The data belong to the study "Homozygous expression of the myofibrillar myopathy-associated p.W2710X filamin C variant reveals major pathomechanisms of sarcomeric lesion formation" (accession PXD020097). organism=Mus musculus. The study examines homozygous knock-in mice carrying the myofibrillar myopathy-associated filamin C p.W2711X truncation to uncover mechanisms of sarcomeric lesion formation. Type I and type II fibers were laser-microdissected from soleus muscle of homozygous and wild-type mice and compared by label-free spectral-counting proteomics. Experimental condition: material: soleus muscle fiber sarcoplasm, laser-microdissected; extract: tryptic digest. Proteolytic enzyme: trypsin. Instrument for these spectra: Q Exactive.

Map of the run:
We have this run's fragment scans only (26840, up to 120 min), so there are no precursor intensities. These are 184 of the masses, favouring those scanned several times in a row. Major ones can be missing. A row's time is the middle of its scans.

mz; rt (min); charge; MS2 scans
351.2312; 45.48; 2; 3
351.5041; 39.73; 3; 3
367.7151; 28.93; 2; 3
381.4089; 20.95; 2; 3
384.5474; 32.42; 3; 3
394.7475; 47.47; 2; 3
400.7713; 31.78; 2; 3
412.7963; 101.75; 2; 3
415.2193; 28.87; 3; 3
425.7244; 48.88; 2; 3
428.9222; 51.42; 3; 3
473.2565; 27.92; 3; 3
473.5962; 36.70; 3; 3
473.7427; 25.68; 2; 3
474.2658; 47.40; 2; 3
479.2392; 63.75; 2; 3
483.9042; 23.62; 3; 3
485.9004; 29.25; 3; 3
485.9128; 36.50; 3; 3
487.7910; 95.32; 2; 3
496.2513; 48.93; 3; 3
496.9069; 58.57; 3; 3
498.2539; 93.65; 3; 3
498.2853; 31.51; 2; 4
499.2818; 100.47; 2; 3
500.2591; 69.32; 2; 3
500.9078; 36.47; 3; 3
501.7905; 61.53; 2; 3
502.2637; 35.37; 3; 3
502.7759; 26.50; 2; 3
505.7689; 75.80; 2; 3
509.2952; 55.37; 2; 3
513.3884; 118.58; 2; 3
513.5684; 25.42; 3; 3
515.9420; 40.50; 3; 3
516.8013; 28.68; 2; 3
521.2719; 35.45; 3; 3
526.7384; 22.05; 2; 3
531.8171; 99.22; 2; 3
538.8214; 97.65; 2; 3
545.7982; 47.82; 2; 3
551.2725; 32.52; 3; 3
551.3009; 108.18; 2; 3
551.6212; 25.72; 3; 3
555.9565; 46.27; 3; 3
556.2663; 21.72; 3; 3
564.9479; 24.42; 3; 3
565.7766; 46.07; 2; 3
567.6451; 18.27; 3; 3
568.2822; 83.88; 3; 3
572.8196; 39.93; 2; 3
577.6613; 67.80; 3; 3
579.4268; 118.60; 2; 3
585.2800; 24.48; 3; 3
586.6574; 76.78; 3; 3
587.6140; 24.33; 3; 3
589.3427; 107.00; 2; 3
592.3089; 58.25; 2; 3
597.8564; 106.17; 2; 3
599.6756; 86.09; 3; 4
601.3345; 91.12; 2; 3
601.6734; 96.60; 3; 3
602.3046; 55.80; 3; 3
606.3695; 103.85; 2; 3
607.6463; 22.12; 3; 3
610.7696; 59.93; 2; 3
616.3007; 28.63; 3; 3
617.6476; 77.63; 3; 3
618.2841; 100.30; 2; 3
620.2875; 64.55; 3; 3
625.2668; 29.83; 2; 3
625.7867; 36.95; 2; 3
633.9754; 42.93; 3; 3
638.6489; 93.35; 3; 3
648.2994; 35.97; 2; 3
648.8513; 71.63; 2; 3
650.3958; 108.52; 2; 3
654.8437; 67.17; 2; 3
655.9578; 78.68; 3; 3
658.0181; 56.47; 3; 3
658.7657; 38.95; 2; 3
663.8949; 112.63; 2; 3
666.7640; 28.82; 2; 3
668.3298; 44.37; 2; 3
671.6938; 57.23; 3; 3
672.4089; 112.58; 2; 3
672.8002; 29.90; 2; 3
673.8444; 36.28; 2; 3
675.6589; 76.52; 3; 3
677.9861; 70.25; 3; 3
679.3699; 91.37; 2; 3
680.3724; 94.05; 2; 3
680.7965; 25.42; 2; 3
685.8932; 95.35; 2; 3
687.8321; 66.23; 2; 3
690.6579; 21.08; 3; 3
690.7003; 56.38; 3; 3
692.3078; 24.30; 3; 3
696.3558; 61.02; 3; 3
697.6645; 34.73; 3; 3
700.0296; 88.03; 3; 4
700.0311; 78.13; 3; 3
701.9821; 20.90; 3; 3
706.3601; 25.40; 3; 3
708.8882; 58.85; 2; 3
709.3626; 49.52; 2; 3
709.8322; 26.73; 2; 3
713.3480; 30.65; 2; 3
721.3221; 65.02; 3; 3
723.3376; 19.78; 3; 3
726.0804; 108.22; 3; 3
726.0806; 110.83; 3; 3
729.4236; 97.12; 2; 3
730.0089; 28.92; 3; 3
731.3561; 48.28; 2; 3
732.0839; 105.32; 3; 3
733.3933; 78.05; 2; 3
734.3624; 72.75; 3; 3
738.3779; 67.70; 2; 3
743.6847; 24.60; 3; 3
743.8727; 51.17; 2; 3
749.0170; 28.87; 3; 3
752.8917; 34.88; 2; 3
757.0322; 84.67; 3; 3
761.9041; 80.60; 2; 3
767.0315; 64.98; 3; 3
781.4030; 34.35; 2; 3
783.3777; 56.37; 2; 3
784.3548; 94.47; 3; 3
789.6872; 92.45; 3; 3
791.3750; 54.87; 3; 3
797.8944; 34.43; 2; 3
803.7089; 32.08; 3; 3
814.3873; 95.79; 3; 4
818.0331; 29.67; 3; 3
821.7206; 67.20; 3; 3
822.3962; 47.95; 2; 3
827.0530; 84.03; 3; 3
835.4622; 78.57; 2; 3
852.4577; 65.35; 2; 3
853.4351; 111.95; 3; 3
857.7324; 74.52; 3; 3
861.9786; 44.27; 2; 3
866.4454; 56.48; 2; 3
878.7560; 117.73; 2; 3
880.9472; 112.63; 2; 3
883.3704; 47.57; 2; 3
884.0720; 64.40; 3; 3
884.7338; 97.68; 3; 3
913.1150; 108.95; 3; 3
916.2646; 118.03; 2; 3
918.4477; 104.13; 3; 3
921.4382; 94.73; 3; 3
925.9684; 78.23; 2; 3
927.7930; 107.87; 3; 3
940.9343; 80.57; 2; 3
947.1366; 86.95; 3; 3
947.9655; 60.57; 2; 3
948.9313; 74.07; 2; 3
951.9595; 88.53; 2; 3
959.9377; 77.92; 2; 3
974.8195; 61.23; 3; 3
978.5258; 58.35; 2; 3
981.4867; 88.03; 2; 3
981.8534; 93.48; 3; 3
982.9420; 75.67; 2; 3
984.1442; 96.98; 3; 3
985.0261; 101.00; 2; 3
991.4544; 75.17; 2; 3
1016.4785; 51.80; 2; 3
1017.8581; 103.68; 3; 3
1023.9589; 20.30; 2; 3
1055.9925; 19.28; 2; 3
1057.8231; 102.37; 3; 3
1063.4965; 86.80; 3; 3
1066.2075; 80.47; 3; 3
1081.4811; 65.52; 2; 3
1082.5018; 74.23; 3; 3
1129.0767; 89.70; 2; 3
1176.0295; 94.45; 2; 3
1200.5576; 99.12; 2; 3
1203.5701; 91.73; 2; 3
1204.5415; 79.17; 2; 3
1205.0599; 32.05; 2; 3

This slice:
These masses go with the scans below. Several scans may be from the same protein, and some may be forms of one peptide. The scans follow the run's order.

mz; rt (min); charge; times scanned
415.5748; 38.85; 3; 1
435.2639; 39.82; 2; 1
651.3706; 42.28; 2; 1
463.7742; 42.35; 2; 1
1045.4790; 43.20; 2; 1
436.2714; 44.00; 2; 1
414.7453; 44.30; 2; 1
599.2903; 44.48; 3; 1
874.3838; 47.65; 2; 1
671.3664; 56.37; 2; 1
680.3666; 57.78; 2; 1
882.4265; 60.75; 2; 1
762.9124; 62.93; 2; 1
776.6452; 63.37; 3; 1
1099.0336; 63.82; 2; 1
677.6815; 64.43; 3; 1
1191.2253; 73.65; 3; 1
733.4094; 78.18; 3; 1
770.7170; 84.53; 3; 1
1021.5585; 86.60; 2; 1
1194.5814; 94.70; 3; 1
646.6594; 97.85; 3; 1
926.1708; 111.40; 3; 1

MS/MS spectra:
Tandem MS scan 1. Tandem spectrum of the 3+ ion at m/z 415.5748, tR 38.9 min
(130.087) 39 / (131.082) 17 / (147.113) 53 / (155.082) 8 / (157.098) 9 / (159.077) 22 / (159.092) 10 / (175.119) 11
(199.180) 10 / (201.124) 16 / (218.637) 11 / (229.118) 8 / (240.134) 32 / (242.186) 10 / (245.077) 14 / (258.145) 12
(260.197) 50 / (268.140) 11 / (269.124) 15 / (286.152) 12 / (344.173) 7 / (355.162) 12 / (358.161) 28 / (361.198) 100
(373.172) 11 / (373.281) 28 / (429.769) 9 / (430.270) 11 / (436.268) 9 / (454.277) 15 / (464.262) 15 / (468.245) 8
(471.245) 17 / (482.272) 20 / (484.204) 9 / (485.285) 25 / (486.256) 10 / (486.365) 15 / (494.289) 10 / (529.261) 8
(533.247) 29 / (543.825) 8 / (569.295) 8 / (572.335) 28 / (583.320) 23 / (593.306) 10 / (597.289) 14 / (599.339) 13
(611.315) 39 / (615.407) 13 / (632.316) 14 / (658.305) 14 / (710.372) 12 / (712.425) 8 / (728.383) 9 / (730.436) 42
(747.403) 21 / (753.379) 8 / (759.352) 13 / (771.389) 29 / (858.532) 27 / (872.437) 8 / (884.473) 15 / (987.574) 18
Labelled peaks:
147.113	y1 +K
260.197	y2 +L
373.281	y3 +I
486.365	y4 +I
615.407	y5 +E
730.436	y6 +D
858.532	y7 +K
429.769	y7++
987.574	y8 +E
494.289	y8++
543.825	y9++ +V
572.335	y10++ +G
159.077	b2 +TG
258.145	b3 +V
759.352	b7
872.437	b8 +I
130.087	y1-NH3
242.186	y2-H2O
712.425	y6-H2O
485.285	y8-H2O++
240.134	b3-H2O
131.082	a2
157.098	internal GV
201.124	internal VE-CO
229.118	internal VE
245.077	internal DE
355.162	internal EKD-H2O
358.161	internal DEI
373.172	internal EKD
471.245	internal DEII
486.256	internal KDEI
First choice: TGVEKDEIILK 99%
Source protein: Titin (Ttn, A2ASS6)
Looks chimeric with: ERPVEVGDWR, charge 3, m/z 414.88; its peaks: y1 175.119, b2 286.152, y2 361.198, b4 482.272, y4 533.247, b5 611.315, y5 632.316

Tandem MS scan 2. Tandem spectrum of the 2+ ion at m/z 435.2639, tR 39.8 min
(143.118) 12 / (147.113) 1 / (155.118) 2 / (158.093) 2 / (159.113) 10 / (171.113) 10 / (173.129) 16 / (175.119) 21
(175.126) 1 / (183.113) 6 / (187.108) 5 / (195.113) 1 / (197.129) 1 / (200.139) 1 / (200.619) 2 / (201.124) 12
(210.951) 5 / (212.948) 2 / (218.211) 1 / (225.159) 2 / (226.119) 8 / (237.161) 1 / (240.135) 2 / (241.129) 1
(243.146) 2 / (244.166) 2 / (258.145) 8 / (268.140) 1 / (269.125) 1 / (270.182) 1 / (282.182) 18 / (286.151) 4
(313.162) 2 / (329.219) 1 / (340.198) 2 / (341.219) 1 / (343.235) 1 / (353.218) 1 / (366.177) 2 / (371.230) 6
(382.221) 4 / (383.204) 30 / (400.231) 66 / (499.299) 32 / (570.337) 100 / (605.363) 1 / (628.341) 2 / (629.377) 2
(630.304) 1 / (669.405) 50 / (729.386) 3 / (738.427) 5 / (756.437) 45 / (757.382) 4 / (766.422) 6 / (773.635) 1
Labelled peaks:
175.119	y1 +R
400.231	y3 +PQ
499.299	y4 +V
570.337	y5 +A
669.405	y6 +V
756.437	y7 +S
201.124	b2 +LS
371.230	b4 +VA
158.093	y1-NH3
286.151	y2-NH3
382.221	y3-H2O
383.204	y3-NH3
738.427	y7-H2O
183.113	b2-H2O
282.182	b3-H2O
353.218	b4-H2O
173.129	a2
343.235	a4
143.118	internal VA-CO
159.113	internal SV-CO
171.113	internal VA
187.108	internal SV
197.129	internal VP
226.119	internal PQ
240.135	internal SVA-H2O
258.145	internal SVA
270.182	internal VAV
First choice: LSVAVPQR 99%
Source protein: Titin (Ttn, A2ASS6)

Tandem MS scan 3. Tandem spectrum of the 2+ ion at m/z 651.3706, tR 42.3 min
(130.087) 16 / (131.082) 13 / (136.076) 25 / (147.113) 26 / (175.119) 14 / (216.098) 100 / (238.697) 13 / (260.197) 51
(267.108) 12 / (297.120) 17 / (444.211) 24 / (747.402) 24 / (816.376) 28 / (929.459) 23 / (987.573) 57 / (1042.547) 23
Against scan 1, the neutral mass is about 57.02 Da heavier. Recurring here: scan 1's y1, y2 and y8. Moved by the same mass: scan 1's b2 to 216.098, b7 to 816.376, b8 to 929.459.
Labelled peaks:
147.113	y1 +K
260.197	y2 +L
987.573	y8
216.098	b2 +[+57.0215]-TG
444.211	b4 +VE
816.376	b7 +KDE
929.459	b8 +I
1042.547	b9 +I
130.087	y1-NH3
131.082	a1
First choice: [+57.0215]-TGVEKDEIILK 70% / something unlisted 30%
Source protein: Titin (Ttn, A2ASS6), if the peptide is right

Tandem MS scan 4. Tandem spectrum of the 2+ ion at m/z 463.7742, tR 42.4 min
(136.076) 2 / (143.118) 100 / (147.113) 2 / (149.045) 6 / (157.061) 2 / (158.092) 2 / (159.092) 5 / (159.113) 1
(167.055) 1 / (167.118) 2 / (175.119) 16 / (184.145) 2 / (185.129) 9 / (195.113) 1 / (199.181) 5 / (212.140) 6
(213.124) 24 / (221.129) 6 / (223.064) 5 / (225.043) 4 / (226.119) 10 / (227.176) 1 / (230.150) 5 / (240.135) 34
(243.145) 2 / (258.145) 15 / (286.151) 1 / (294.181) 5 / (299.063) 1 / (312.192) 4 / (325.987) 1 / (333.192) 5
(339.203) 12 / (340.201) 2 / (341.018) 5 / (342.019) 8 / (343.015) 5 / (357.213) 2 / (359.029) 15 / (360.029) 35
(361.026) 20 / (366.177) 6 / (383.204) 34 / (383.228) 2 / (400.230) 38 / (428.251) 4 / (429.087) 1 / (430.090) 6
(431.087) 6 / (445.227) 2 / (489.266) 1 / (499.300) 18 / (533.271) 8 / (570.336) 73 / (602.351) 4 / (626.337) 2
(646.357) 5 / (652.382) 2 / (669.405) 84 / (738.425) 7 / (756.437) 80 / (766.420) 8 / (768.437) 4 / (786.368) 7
Against scan 2, this peptide measures about 57.02 Da heavier. The peaks in common include that scan's y1, y3, y4, y5, y6 and y7. Shifted by that mass: scan 2's b2 to 258.145, b4 to 428.251.
Labelled peaks:
175.119	y1 +R
400.230	y3 +PQ
499.300	y4 +V
570.336	y5 +A
669.405	y6 +V
756.437	y7 +S
258.145	b2 +[+57.0215]-LS
357.213	b3 +V
428.251	b4 +A
158.092	y1-NH3
286.151	y2-NH3
383.204	y3-NH3
652.382	y6-NH3
738.425	y7-H2O
240.135	b2-H2O
339.203	b3-H2O
143.118	a1
230.150	a2
226.119	internal PQ
First choice: [+57.0215]-LSVAVPQR 85% / something unlisted 15%
Source protein: Titin (Ttn, A2ASS6)

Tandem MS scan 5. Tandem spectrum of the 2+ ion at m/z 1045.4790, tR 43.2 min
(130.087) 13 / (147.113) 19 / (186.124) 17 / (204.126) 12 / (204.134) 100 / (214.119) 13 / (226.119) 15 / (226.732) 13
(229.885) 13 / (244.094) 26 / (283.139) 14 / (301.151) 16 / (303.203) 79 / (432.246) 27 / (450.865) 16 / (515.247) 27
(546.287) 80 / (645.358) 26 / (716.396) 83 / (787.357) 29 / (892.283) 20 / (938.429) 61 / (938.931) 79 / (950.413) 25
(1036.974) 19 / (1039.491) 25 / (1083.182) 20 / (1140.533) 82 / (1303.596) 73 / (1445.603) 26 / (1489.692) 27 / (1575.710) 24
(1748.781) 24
Labelled peaks:
147.113	y1 +K
204.134	y2 +G
303.203	y3 +V
432.246	y4 +E
546.287	y5 +N
645.358	y6 +V
716.396	y7 +A
1039.491	y9 +C[+57.0215]Y
1140.533	y10 +T
1303.596	y11 +Y
1575.710	y14 +SGQ
938.429	y17++ +KGD
515.247	b5
787.357	b8 +SGQ
950.413	b9 +Y
1445.603	b13
130.087	y1-NH3
186.124	y2-H2O
1036.974	prec-NH3++
214.119	internal VN
244.094	internal NE
301.151	internal DKG
938.931	y17++ M+1
First choice: VDKGDSGQYTC[+57.0215]YAVNEVGK 99%
Source protein: Titin (Ttn, A2ASS6)

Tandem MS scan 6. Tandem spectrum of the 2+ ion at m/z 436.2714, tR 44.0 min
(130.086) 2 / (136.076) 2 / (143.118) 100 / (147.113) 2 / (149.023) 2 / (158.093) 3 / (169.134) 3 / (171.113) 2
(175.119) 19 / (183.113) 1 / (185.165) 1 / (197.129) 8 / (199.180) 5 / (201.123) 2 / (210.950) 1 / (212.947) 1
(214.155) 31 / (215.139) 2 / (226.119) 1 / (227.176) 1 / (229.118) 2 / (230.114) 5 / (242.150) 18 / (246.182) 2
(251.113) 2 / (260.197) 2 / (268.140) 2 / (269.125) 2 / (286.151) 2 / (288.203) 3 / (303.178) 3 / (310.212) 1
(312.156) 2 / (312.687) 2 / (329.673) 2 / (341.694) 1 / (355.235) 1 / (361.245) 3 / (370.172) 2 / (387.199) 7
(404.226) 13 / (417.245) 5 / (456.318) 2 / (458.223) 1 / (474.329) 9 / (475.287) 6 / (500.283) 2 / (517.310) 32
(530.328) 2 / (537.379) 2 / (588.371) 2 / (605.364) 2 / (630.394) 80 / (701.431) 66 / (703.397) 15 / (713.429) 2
Labelled peaks:
175.119	y1 +R
303.178	y2 +Q
404.226	y3 +T
517.310	y4 +I
630.394	y5 +I
701.431	y6 +A
171.113	b1 +[+57.0215]-I
242.150	b2 +A
355.235	b3 +I
158.093	y1-NH3
286.151	y2-NH3
387.199	y3-NH3
500.283	y4-NH3
143.118	a1
214.155	a2
197.129	internal IT-H2O
199.180	internal II-CO
215.139	internal IT
227.176	internal II
230.114	internal TQ
First choice: [+57.0215]-IAIITQR 85% / something unlisted 15%
Source protein: Titin (Ttn, A2ASS6)

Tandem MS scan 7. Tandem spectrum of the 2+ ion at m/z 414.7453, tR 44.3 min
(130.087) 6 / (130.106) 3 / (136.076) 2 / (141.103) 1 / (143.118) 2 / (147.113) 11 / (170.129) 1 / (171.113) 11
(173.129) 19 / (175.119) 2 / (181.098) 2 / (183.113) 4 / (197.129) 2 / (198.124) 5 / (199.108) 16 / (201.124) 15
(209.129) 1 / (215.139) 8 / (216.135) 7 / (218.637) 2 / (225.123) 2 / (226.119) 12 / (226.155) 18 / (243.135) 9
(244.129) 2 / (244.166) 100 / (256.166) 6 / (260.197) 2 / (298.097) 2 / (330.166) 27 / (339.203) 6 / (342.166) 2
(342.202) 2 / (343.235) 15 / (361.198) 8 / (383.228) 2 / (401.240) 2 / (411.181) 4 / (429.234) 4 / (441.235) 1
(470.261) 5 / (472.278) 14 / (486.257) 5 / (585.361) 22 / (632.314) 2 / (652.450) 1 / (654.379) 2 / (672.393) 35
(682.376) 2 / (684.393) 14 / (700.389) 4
Labelled peaks:
147.113	y1 +K
244.166	y2 +P
343.235	y3 +V
472.278	y4 +E
585.361	y5 +I
672.393	y6 +S
244.129	b2 +[+57.0215]-VS
486.257	b4 +IE
682.376	b6 +VP
130.087	y1-NH3
226.155	y2-H2O
654.379	y6-H2O
226.119	b2-H2O
339.203	b3-H2O
216.135	a2
173.129	internal SI-CO
183.113	internal SI-H2O
197.129	internal VP
201.124	internal SI
215.139	internal IE-CO
225.123	internal IE-H2O
243.135	internal IE
330.166	internal SIE
342.202	internal IEV
429.234	internal SIEV
First choice: [+57.0215]-VSIEVPK 85% / something unlisted 15%
Source protein: Titin (Ttn, A2ASS6)

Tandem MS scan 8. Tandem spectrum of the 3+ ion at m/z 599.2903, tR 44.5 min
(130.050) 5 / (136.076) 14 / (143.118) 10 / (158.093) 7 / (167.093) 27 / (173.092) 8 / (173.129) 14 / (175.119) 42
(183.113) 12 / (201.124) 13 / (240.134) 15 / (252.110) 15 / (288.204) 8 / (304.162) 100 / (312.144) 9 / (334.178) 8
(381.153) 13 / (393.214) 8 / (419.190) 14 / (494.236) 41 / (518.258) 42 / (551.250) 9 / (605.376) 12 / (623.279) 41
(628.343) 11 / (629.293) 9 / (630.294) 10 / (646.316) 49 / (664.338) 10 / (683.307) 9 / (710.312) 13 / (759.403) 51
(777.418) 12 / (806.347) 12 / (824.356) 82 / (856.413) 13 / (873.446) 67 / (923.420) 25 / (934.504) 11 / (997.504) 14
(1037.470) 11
Labelled peaks:
175.119	y1 +R
304.162	y2 +E
419.190	y3 +D
518.258	y4 +V
646.316	y5 +Q
759.403	y6 +L
873.446	y7 +N
252.110	b2 +[+57.0215]-HG
381.153	b3 +E
494.236	b4 +I
623.279	b5 +E
312.144	b5++
710.312	b6 +S
824.356	b7 +N
923.420	b8 +V
1037.470	b9 +N
158.093	y1-NH3
629.293	y5-NH3
856.413	y7-NH3
806.347	b7-H2O
167.093	a1
First choice: [+57.0215]-HGEIESNVNLQVDER 45% / H[+57.0215]GEIESNVNLQVDER 25% / something unlisted 30%
Localization is not certain.
Source protein: Titin (Ttn, A2ASS6), if the peptide is right

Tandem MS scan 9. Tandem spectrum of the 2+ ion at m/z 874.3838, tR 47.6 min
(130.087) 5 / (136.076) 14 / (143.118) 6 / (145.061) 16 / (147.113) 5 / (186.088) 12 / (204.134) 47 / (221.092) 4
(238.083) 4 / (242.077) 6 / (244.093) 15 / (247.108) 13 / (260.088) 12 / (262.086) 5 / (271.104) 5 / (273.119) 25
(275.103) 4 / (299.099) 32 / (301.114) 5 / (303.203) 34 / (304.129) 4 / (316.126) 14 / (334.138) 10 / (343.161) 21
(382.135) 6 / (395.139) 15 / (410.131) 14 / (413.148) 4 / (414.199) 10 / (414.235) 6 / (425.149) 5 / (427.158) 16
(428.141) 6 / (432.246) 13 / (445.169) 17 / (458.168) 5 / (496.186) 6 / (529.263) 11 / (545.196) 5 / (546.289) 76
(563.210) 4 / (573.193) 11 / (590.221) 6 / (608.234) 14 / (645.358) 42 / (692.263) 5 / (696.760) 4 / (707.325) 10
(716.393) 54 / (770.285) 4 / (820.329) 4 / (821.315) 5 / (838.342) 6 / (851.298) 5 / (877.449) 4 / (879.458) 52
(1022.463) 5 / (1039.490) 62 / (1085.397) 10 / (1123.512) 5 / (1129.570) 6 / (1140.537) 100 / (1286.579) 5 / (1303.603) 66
Relative to scan 5, this peptide measures about 342.19 Da lighter. Recurring here: scan 5's y3, y4, y5, y6, y7, y9, y10 and y11. Moved by the same mass: scan 5's b8 to 445.169 (b5 here), b9 to 608.234 (b6 here).
Labelled peaks:
147.113	y1 +K
204.134	y2 +G
303.203	y3 +V
432.246	y4 +E
546.289	y5 +N
645.358	y6 +V
716.393	y7 +A
879.458	y8 +Y
1039.490	y9 +C[+57.0215]
1140.537	y10 +T
1303.603	y11 +Y
260.088	b3 +GDS
445.169	b5 +GQ
608.234	b6 +Y
130.087	y1-NH3
414.235	y4-H2O
529.263	y5-NH3
1022.463	y9-NH3
1123.512	y10-NH3
1286.579	y11-NH3
707.325	y12-H2O++
242.077	b3-H2O
299.099	b4-H2O
427.158	b5-H2O
428.141	b5-NH3
590.221	b6-H2O
851.298	b8-H2O
1085.397	b10-H2O
145.061	a2
186.088	internal GQ
244.093	internal NE
262.086	internal TC[+57.0215]
273.119	internal SGQ
343.161	internal VNE
395.139	internal C[+57.0215]YA
414.199	internal AVNE
425.149	internal YTC[+57.0215]
496.186	internal TC[+57.0215]YA
136.076	imm Y
First choice: GDSGQYTC[+57.0215]YAVNEVGK 99%
Source protein: Titin (Ttn, A2ASS6)

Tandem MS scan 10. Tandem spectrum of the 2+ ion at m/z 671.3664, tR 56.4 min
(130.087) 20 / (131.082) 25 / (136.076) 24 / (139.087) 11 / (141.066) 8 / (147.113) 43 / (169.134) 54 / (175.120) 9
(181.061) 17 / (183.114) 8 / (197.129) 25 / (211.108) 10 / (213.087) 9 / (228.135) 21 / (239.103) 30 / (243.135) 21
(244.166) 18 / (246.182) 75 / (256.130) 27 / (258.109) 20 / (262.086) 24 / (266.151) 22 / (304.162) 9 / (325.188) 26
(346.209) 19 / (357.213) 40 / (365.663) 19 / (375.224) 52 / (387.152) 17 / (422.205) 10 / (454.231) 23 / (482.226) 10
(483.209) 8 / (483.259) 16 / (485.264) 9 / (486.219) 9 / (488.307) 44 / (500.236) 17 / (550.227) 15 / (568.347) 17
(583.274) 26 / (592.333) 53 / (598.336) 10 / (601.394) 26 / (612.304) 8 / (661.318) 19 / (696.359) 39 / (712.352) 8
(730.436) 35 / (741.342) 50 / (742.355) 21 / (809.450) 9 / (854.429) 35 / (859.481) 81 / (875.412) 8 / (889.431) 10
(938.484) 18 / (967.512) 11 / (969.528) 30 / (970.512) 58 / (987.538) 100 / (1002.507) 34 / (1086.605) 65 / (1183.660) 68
Labelled peaks:
147.113	y1 +K
246.182	y2 +V
375.224	y3 +E
488.307	y4 +I
601.394	y5 +I
730.436	y6 +E
859.481	y7 +E
987.538	y8 +Q
1086.605	y9 +V
1183.660	y10 +P
592.333	y10++
256.130	b2 +[+57.0215]-TP
483.259	b4 +VQ
612.304	b5 +E
741.342	b6 +E
854.429	b7 +I
967.512	b8 +I
130.087	y1-NH3
357.213	y3-H2O
969.528	y8-H2O
970.512	y8-NH3
485.264	y8-H2O++
131.082	a1
228.135	a2
169.134	internal PV-CO
197.129	internal PV
243.135	internal EI
258.109	internal QE
325.188	internal PVQ
387.152	internal QEE
454.231	internal PVQE
486.219	internal VQEE
500.236	internal QEEI
583.274	internal PVQEE
696.359	internal PVQEEI
First choice: [+57.0215]-TPVQEEIIEVK 85% / something unlisted 15%
Source protein: Titin (Ttn, A2ASS6)

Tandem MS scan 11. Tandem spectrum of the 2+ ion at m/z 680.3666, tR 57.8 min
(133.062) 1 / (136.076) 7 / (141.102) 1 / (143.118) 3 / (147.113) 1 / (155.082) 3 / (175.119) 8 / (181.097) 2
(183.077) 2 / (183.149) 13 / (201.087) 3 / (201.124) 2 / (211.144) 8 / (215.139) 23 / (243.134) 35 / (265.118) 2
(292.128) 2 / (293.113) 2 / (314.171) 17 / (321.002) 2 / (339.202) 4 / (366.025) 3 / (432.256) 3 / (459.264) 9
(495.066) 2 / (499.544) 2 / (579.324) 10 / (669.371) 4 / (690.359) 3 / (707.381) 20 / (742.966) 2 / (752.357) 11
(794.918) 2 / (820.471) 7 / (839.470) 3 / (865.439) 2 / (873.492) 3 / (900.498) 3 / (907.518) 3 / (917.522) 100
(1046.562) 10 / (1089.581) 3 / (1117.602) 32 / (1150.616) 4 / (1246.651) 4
Labelled peaks:
175.119	y1 +R
432.256	y3 +TK[+27.9949]
579.324	y4 +F
707.381	y5 +Q
820.471	y6 +I
917.522	y7 +P
459.264	y7++
1046.562	y8 +E
1117.602	y9 +A
1246.651	y10 +E
243.134	b2 +IE
314.171	b3 +A
690.359	y5-NH3
900.498	y7-NH3
215.139	a2
183.077	internal EA-H2O
183.149	internal PI-CO
201.087	internal EA
211.144	internal PI
339.202	internal PIQ
First choice: IEAEPIQFTK[+27.9949]R 90%
Source protein: Titin (Ttn, A2ASS6)

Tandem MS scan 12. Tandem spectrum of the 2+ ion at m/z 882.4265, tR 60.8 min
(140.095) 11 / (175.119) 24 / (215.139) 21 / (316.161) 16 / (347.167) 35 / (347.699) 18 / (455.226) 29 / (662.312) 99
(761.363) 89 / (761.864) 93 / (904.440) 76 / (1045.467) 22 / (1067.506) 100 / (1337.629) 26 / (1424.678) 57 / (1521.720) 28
Labelled peaks:
175.119	y1 +R
347.167	y3 +GD
662.312	y6 +SID
904.440	y8 +EI
1067.506	y9 +Y
1337.629	y11 +NK[+27.9949]
1424.678	y12 +S
1521.720	y13 +P
761.363	y13++
215.139	a2
455.226	internal PSNK[+27.9949]
761.864	y13++ M+1
First choice: LEPSNK[+27.9949]YEISIDGDR 90%
Source protein: Titin (Ttn, A2ASS6)

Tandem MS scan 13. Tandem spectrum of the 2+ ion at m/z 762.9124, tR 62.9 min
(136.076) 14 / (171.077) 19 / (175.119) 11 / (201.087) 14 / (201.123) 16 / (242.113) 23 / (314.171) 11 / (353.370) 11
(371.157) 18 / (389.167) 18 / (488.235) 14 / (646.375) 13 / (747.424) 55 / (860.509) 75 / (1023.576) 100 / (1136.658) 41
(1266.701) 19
Labelled peaks:
646.375	y5
747.424	y6 +T
860.509	y7 +L
1023.576	y8 +Y
1136.658	y9 +L
389.167	b4
171.077	b2-H2O
242.113	b3-H2O
371.157	b4-H2O
201.087	internal AE
314.171	internal AEL
488.235	internal TTK[+27.9949]E
136.076	imm Y
First choice: STAELYLTTK[+27.9949]EIK 30% / STAELYLTTKEIK[+27.9949] 5% / something unlisted 65%
Localization is not certain.
Source protein: Titin (Ttn, A2ASS6), if the peptide is right

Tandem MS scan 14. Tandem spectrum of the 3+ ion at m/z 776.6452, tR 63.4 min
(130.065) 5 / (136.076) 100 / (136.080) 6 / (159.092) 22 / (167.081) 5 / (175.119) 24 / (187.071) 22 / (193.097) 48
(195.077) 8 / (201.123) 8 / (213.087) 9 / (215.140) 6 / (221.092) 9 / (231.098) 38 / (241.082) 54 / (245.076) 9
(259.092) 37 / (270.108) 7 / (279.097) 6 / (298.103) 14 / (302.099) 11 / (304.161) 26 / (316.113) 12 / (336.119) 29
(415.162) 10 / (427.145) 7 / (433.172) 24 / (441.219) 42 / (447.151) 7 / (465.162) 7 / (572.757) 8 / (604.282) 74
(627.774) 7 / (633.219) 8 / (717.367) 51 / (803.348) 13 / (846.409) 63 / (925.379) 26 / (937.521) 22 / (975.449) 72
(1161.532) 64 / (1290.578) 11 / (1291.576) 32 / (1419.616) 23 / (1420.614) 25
Labelled peaks:
175.119	y1 +R
304.161	y2 +E
441.219	y3 +H
604.282	y4 +Y
717.367	y5 +I
846.409	y6 +E
975.449	y7 +E
1161.532	y8 +W
1290.578	y9 +E
1419.616	y10 +E
803.348	y12++ +GE
925.379	y14++ +DE
259.092	b2 +EE
316.113	b3 +G
572.757	y8-NH3++
241.082	b2-H2O
298.103	b3-H2O
231.098	a2
187.071	internal EG
193.097	internal GY-CO
221.092	internal GY
245.076	internal DE
279.097	internal YD
302.099	internal DEG
336.119	internal GYD
465.162	internal EGYD
136.076	imm Y
159.092	imm W
1420.614	y10 M+1
First choice: EEGYDEGEEEWEEIYHER 99%
Source protein: Titin (Ttn, A2ASS6)

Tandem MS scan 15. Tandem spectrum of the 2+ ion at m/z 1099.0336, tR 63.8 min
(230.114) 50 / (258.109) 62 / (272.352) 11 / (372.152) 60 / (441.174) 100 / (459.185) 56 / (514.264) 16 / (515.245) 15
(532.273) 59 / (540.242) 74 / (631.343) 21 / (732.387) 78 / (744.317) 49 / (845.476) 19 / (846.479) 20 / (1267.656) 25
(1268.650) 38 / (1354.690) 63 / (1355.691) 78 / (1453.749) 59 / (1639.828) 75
Labelled peaks:
532.273	y4
631.343	y5 +V
732.387	y6 +T
845.476	y7 +L
1267.656	y11
1354.690	y12 +S
1453.749	y13 +V
1639.828	y15 +GE
258.109	b2 +[+57.0215]-AE
372.152	b3 +N
459.185	b4 +S
744.317	b7 +VGE
514.264	y4-H2O
515.245	y4-NH3
441.174	b4-H2O
540.242	b5-H2O
230.114	a2
846.479	y7 M+1
1268.650	y11 M+1
1355.691	y12 M+1
First choice: [+57.0215]-AENSVGEVSSSTFLTVQEQK 75% / something unlisted 25%
Source protein: Titin (Ttn, A2ASS6), if the peptide is right

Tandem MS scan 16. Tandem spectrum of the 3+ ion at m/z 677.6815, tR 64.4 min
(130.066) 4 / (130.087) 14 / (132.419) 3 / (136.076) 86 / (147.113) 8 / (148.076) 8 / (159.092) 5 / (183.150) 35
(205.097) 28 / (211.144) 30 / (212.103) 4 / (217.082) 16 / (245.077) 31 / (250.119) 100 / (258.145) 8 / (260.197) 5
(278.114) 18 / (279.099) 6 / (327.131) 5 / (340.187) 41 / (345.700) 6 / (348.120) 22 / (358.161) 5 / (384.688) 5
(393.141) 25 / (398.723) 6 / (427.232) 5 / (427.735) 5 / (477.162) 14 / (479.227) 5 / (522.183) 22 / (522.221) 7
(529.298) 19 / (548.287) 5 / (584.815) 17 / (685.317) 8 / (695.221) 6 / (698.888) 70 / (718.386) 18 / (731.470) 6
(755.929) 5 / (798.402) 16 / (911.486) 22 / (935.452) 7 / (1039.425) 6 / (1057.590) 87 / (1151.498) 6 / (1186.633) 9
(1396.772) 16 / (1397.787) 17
Labelled peaks:
147.113	y1 +K
260.197	y2 +L
731.470	y6
1057.590	y9 +PND
529.298	y9++
1186.633	y10 +E
1396.772	y12 +PL
698.888	y12++
278.114	b2 +[+57.0215]-GY
393.141	b3 +D
522.183	b4 +E
130.087	y1-NH3
584.815	y10-H2O++
250.119	a2
183.150	internal IP-CO
211.144	internal IP
212.103	internal PN
217.082	internal DE-CO
245.077	internal DE
279.099	internal YD
327.131	internal PND
340.187	internal EIP
358.161	internal DEI
685.317	internal PNDKTE
136.076	imm Y
1397.787	y12 M+1
First choice: [+57.0215]-GYDEIPLEPNDKTEILK 70% / something unlisted 30%
Source protein: Titin (Ttn, A2ASS6), if the peptide is right

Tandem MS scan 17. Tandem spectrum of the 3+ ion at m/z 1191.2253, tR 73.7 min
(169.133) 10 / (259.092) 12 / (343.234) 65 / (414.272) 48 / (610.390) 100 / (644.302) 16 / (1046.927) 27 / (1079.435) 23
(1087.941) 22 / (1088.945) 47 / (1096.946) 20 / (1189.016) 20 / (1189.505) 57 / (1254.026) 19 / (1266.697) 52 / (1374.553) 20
Labelled peaks:
343.234	y3 +PVK
414.272	y4 +A
610.390	y6 +PV
1266.697	y12
259.092	b2 +EE
1096.946	b17++
1189.016	b19++ +IA
1087.941	b17-H2O++
First choice: EEYIHEEEEHLHEEEETIAEEEVVPVAPVK 60% / something unlisted 40%
Source protein: Titin (Ttn, A2ASS6), if the peptide is right

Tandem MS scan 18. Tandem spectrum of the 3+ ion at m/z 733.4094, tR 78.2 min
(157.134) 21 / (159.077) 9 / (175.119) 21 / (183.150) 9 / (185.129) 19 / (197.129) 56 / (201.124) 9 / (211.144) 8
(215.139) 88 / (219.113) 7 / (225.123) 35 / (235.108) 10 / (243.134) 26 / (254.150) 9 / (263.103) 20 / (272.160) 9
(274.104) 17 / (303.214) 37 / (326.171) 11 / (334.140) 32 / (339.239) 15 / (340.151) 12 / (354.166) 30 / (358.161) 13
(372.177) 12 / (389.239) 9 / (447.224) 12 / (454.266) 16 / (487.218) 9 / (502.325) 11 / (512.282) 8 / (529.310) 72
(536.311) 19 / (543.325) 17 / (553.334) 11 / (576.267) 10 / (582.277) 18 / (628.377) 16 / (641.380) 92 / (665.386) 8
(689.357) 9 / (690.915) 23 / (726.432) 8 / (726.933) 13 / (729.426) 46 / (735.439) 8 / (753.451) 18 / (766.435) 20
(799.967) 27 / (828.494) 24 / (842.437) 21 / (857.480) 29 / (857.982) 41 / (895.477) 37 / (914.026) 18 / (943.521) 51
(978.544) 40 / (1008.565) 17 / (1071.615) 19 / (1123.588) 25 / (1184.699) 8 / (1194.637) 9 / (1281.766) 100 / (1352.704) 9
Labelled peaks:
175.119	y1 +R
303.214	y2 +K
529.310	y4 +PE
628.377	y5 +V
729.426	y6 +T
828.494	y7 +V
943.521	y8 +D
1071.615	y9 +K
536.311	y9++
1184.699	y10 +L
641.380	y11++ +P
690.915	y12++ +V
726.432	y13++ +A
799.967	y14++ +F
857.480	y15++ +D
914.026	y16++ +L
978.544	y17++ +E
243.134	b2 +EI
372.177	b3 +E
512.282	y4-NH3
225.123	b2-H2O
354.166	b3-H2O
582.277	b5-H2O
1352.704	b12-H2O
215.139	a2
183.150	internal PL-CO
197.129	internal VP
201.124	internal VT
211.144	internal PL
219.113	internal FA
235.108	internal DF-CO
263.103	internal DF
326.171	internal VPE
334.140	internal DFA
339.239	internal PLK
340.151	internal ELD-H2O
358.161	internal ELD
447.224	internal LDFA
454.266	internal PLKD
553.334	internal PLKDV
726.933	y13++ M+1
857.982	y15++ M+1
First choice: EIELDFAVPLKDVTVPEKR 99%
Source protein: Titin (Ttn, A2ASS6)
Looks chimeric with: LASADIETYLLEK, charge 2, m/z 733.39; its peaks: b2 185.129, b3 272.160, y3 389.239, y4 502.325, y5 665.386, y6 766.435, y7 895.477, y8 1008.565, y9 1123.588

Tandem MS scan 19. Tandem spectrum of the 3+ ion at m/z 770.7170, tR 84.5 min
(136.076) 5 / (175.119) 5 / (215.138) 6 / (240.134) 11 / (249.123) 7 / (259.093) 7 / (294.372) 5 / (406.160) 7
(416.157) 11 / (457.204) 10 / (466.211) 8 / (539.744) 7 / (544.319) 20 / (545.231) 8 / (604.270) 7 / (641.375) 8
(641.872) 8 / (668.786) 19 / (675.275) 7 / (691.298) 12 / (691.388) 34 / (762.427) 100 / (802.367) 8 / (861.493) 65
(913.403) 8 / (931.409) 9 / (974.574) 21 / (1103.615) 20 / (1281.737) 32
Labelled peaks:
175.119	y1 +R
544.319	y4 +IQQ
691.388	y5 +F
762.427	y6 +A
861.493	y7 +V
974.574	y8 +L
1103.615	y9 +E
545.231	b4
802.367	b6 +EK
931.409	b7 +E
466.211	b7++
539.744	b8++ +F
604.270	b9++ +E
668.786	b10++ +E
913.403	b7-H2O
457.204	b7-H2O++
259.093	internal EE
406.160	internal EFE
First choice: [+57.0215]-SERDEKEFEELVAFIQQR 70% / something unlisted 30%
Source protein: Titin (Ttn, A2ASS6), if the peptide is right

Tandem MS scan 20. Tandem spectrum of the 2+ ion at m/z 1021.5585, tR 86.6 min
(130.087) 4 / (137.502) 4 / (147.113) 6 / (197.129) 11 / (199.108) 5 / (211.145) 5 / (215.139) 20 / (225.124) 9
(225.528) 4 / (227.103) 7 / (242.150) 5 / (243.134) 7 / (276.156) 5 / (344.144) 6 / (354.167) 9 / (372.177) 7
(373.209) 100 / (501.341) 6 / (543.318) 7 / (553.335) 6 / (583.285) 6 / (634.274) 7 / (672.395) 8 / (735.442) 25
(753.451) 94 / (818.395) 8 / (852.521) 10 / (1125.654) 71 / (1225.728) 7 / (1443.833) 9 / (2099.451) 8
Compared with scan 18, this peptide measures about 156.10 Da lighter. Recurring here: scan 18's b2 and b3. Moved by the same mass: that scan's y2 to 147.113 (y1 here), y4 to 373.209 (y3 here), y7 to 672.395 (y6 here).
Labelled peaks:
147.113	y1 +K
276.156	y2 +E
373.209	y3 +P
672.395	y6 +VTV
1125.654	y10
243.134	b2 +EI
372.177	b3 +E
818.395	b7
130.087	y1-NH3
225.124	b2-H2O
354.167	b3-H2O
215.139	a2
197.129	internal VP
199.108	internal PE-CO
211.145	internal PL
227.103	internal PE
553.335	internal PLKDV
First choice: EIELDFAVPLKDVTVPEK 90%
Source protein: Titin (Ttn, A2ASS6)

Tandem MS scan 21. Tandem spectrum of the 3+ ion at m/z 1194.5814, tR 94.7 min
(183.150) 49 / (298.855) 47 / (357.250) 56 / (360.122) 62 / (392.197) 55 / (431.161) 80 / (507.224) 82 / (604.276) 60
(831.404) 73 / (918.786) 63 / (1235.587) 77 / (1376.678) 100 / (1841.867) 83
Labelled peaks:
357.250	y3 +PIK
1841.867	y17
1235.587	y23++
831.404	b7
360.122	internal PM[+15.9949]D
392.197	internal PFF
431.161	internal APM[+15.9949]D
507.224	internal PFFD
604.276	internal PPFFD
First choice: NPPFFDIPLAPM[+15.9949]DAVVGESADLEC[+57.0215]HVTGTQPIK 60% / something unlisted 40%
Source protein: Titin (Ttn, A2ASS6), if the peptide is right

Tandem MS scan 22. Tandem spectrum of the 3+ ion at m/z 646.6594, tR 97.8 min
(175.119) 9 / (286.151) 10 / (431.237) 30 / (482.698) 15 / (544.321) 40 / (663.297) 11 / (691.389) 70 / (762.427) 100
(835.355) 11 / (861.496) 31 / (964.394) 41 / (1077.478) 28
Labelled peaks:
175.119	y1 +R
431.237	y3 +QQ
544.321	y4 +I
691.389	y5 +F
762.427	y6 +A
861.496	y7 +V
835.355	b6
964.394	b7 +E
482.698	b7++
1077.478	b8 +L
286.151	y2-NH3
First choice: [+57.0215]-DEKEFEELVAFIQQR 50% / something unlisted 50%
Source protein: Titin (Ttn, A2ASS6), if the peptide is right

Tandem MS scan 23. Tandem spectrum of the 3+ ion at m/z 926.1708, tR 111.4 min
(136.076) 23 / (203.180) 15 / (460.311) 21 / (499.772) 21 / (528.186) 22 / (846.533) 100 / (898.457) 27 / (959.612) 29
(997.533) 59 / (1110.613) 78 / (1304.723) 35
Labelled peaks:
460.311	y4
846.533	y8
959.612	y9 +I
1304.723	y12 +C[+57.0215]NA
898.457	b8
997.533	b9 +V
1110.613	b10 +L
136.076	imm Y
First choice: [+57.0215]-VKLDQAGEVLYQAC[+57.0215]NAITTAILTVK 25% / something unlisted 75%
Source protein: Titin (Ttn, A2ASS6), if the peptide is right

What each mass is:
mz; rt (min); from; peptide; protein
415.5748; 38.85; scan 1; TGVEKDEIILK; Ttn
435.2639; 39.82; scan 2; LSVAVPQR; Ttn
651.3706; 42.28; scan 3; [+57.0215]-TGVEKDEIILK (uncertain); Ttn, if the peptide is right
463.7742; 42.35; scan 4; [+57.0215]-LSVAVPQR; Ttn
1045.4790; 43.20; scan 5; VDKGDSGQYTC[+57.0215]YAVNEVGK; Ttn
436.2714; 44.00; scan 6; [+57.0215]-IAIITQR; Ttn
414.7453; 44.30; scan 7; [+57.0215]-VSIEVPK; Ttn
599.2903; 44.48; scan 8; [+57.0215]-HGEIESNVNLQVDER (only a guess); Ttn, if the peptide is right
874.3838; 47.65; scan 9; GDSGQYTC[+57.0215]YAVNEVGK; Ttn
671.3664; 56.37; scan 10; [+57.0215]-TPVQEEIIEVK; Ttn
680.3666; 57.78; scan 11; IEAEPIQFTK[+27.9949]R; Ttn
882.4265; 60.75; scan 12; LEPSNK[+27.9949]YEISIDGDR; Ttn
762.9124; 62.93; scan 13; STAELYLTTK[+27.9949]EIK (only a guess); Ttn, if the peptide is right
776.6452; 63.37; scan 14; EEGYDEGEEEWEEIYHER; Ttn
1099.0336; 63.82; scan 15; [+57.0215]-AENSVGEVSSSTFLTVQEQK (uncertain); Ttn, if the peptide is right
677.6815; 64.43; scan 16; [+57.0215]-GYDEIPLEPNDKTEILK (uncertain); Ttn, if the peptide is right
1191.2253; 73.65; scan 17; EEYIHEEEEHLHEEEETIAEEEVVPVAPVK (uncertain); Ttn, if the peptide is right
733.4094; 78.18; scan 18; EIELDFAVPLKDVTVPEKR; Ttn
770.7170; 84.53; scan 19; [+57.0215]-SERDEKEFEELVAFIQQR (uncertain); Ttn, if the peptide is right
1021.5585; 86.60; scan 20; EIELDFAVPLKDVTVPEK; Ttn
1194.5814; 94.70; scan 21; NPPFFDIPLAPM[+15.9949]DAVVGESADLEC[+57.0215]HVTGTQPIK (uncertain); Ttn, if the peptide is right
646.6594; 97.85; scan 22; [+57.0215]-DEKEFEELVAFIQQR (uncertain); Ttn, if the peptide is right
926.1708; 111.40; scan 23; [+57.0215]-VKLDQAGEVLYQAC[+57.0215]NAITTAILTVK (only a guess); Ttn, if the peptide is right

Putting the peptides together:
- Scans 1, 2, 4, 5, 6, 7, 9, 10, 11, 12, 14, 18 and 20: 12 peptides of Titin (Ttn, A2ASS6). These scans cover residues 9103-9121, 9585-9599, 9717-9727, 10017-10034, 10107-10117, 10272-10278, 10356-10363, 10578-10584, 13272-13290 and 13462-13472 of its 35213 residues. Scans 3, 8, 13, 15, 16, 17, 19, 21, 22 and 23 may belong here too.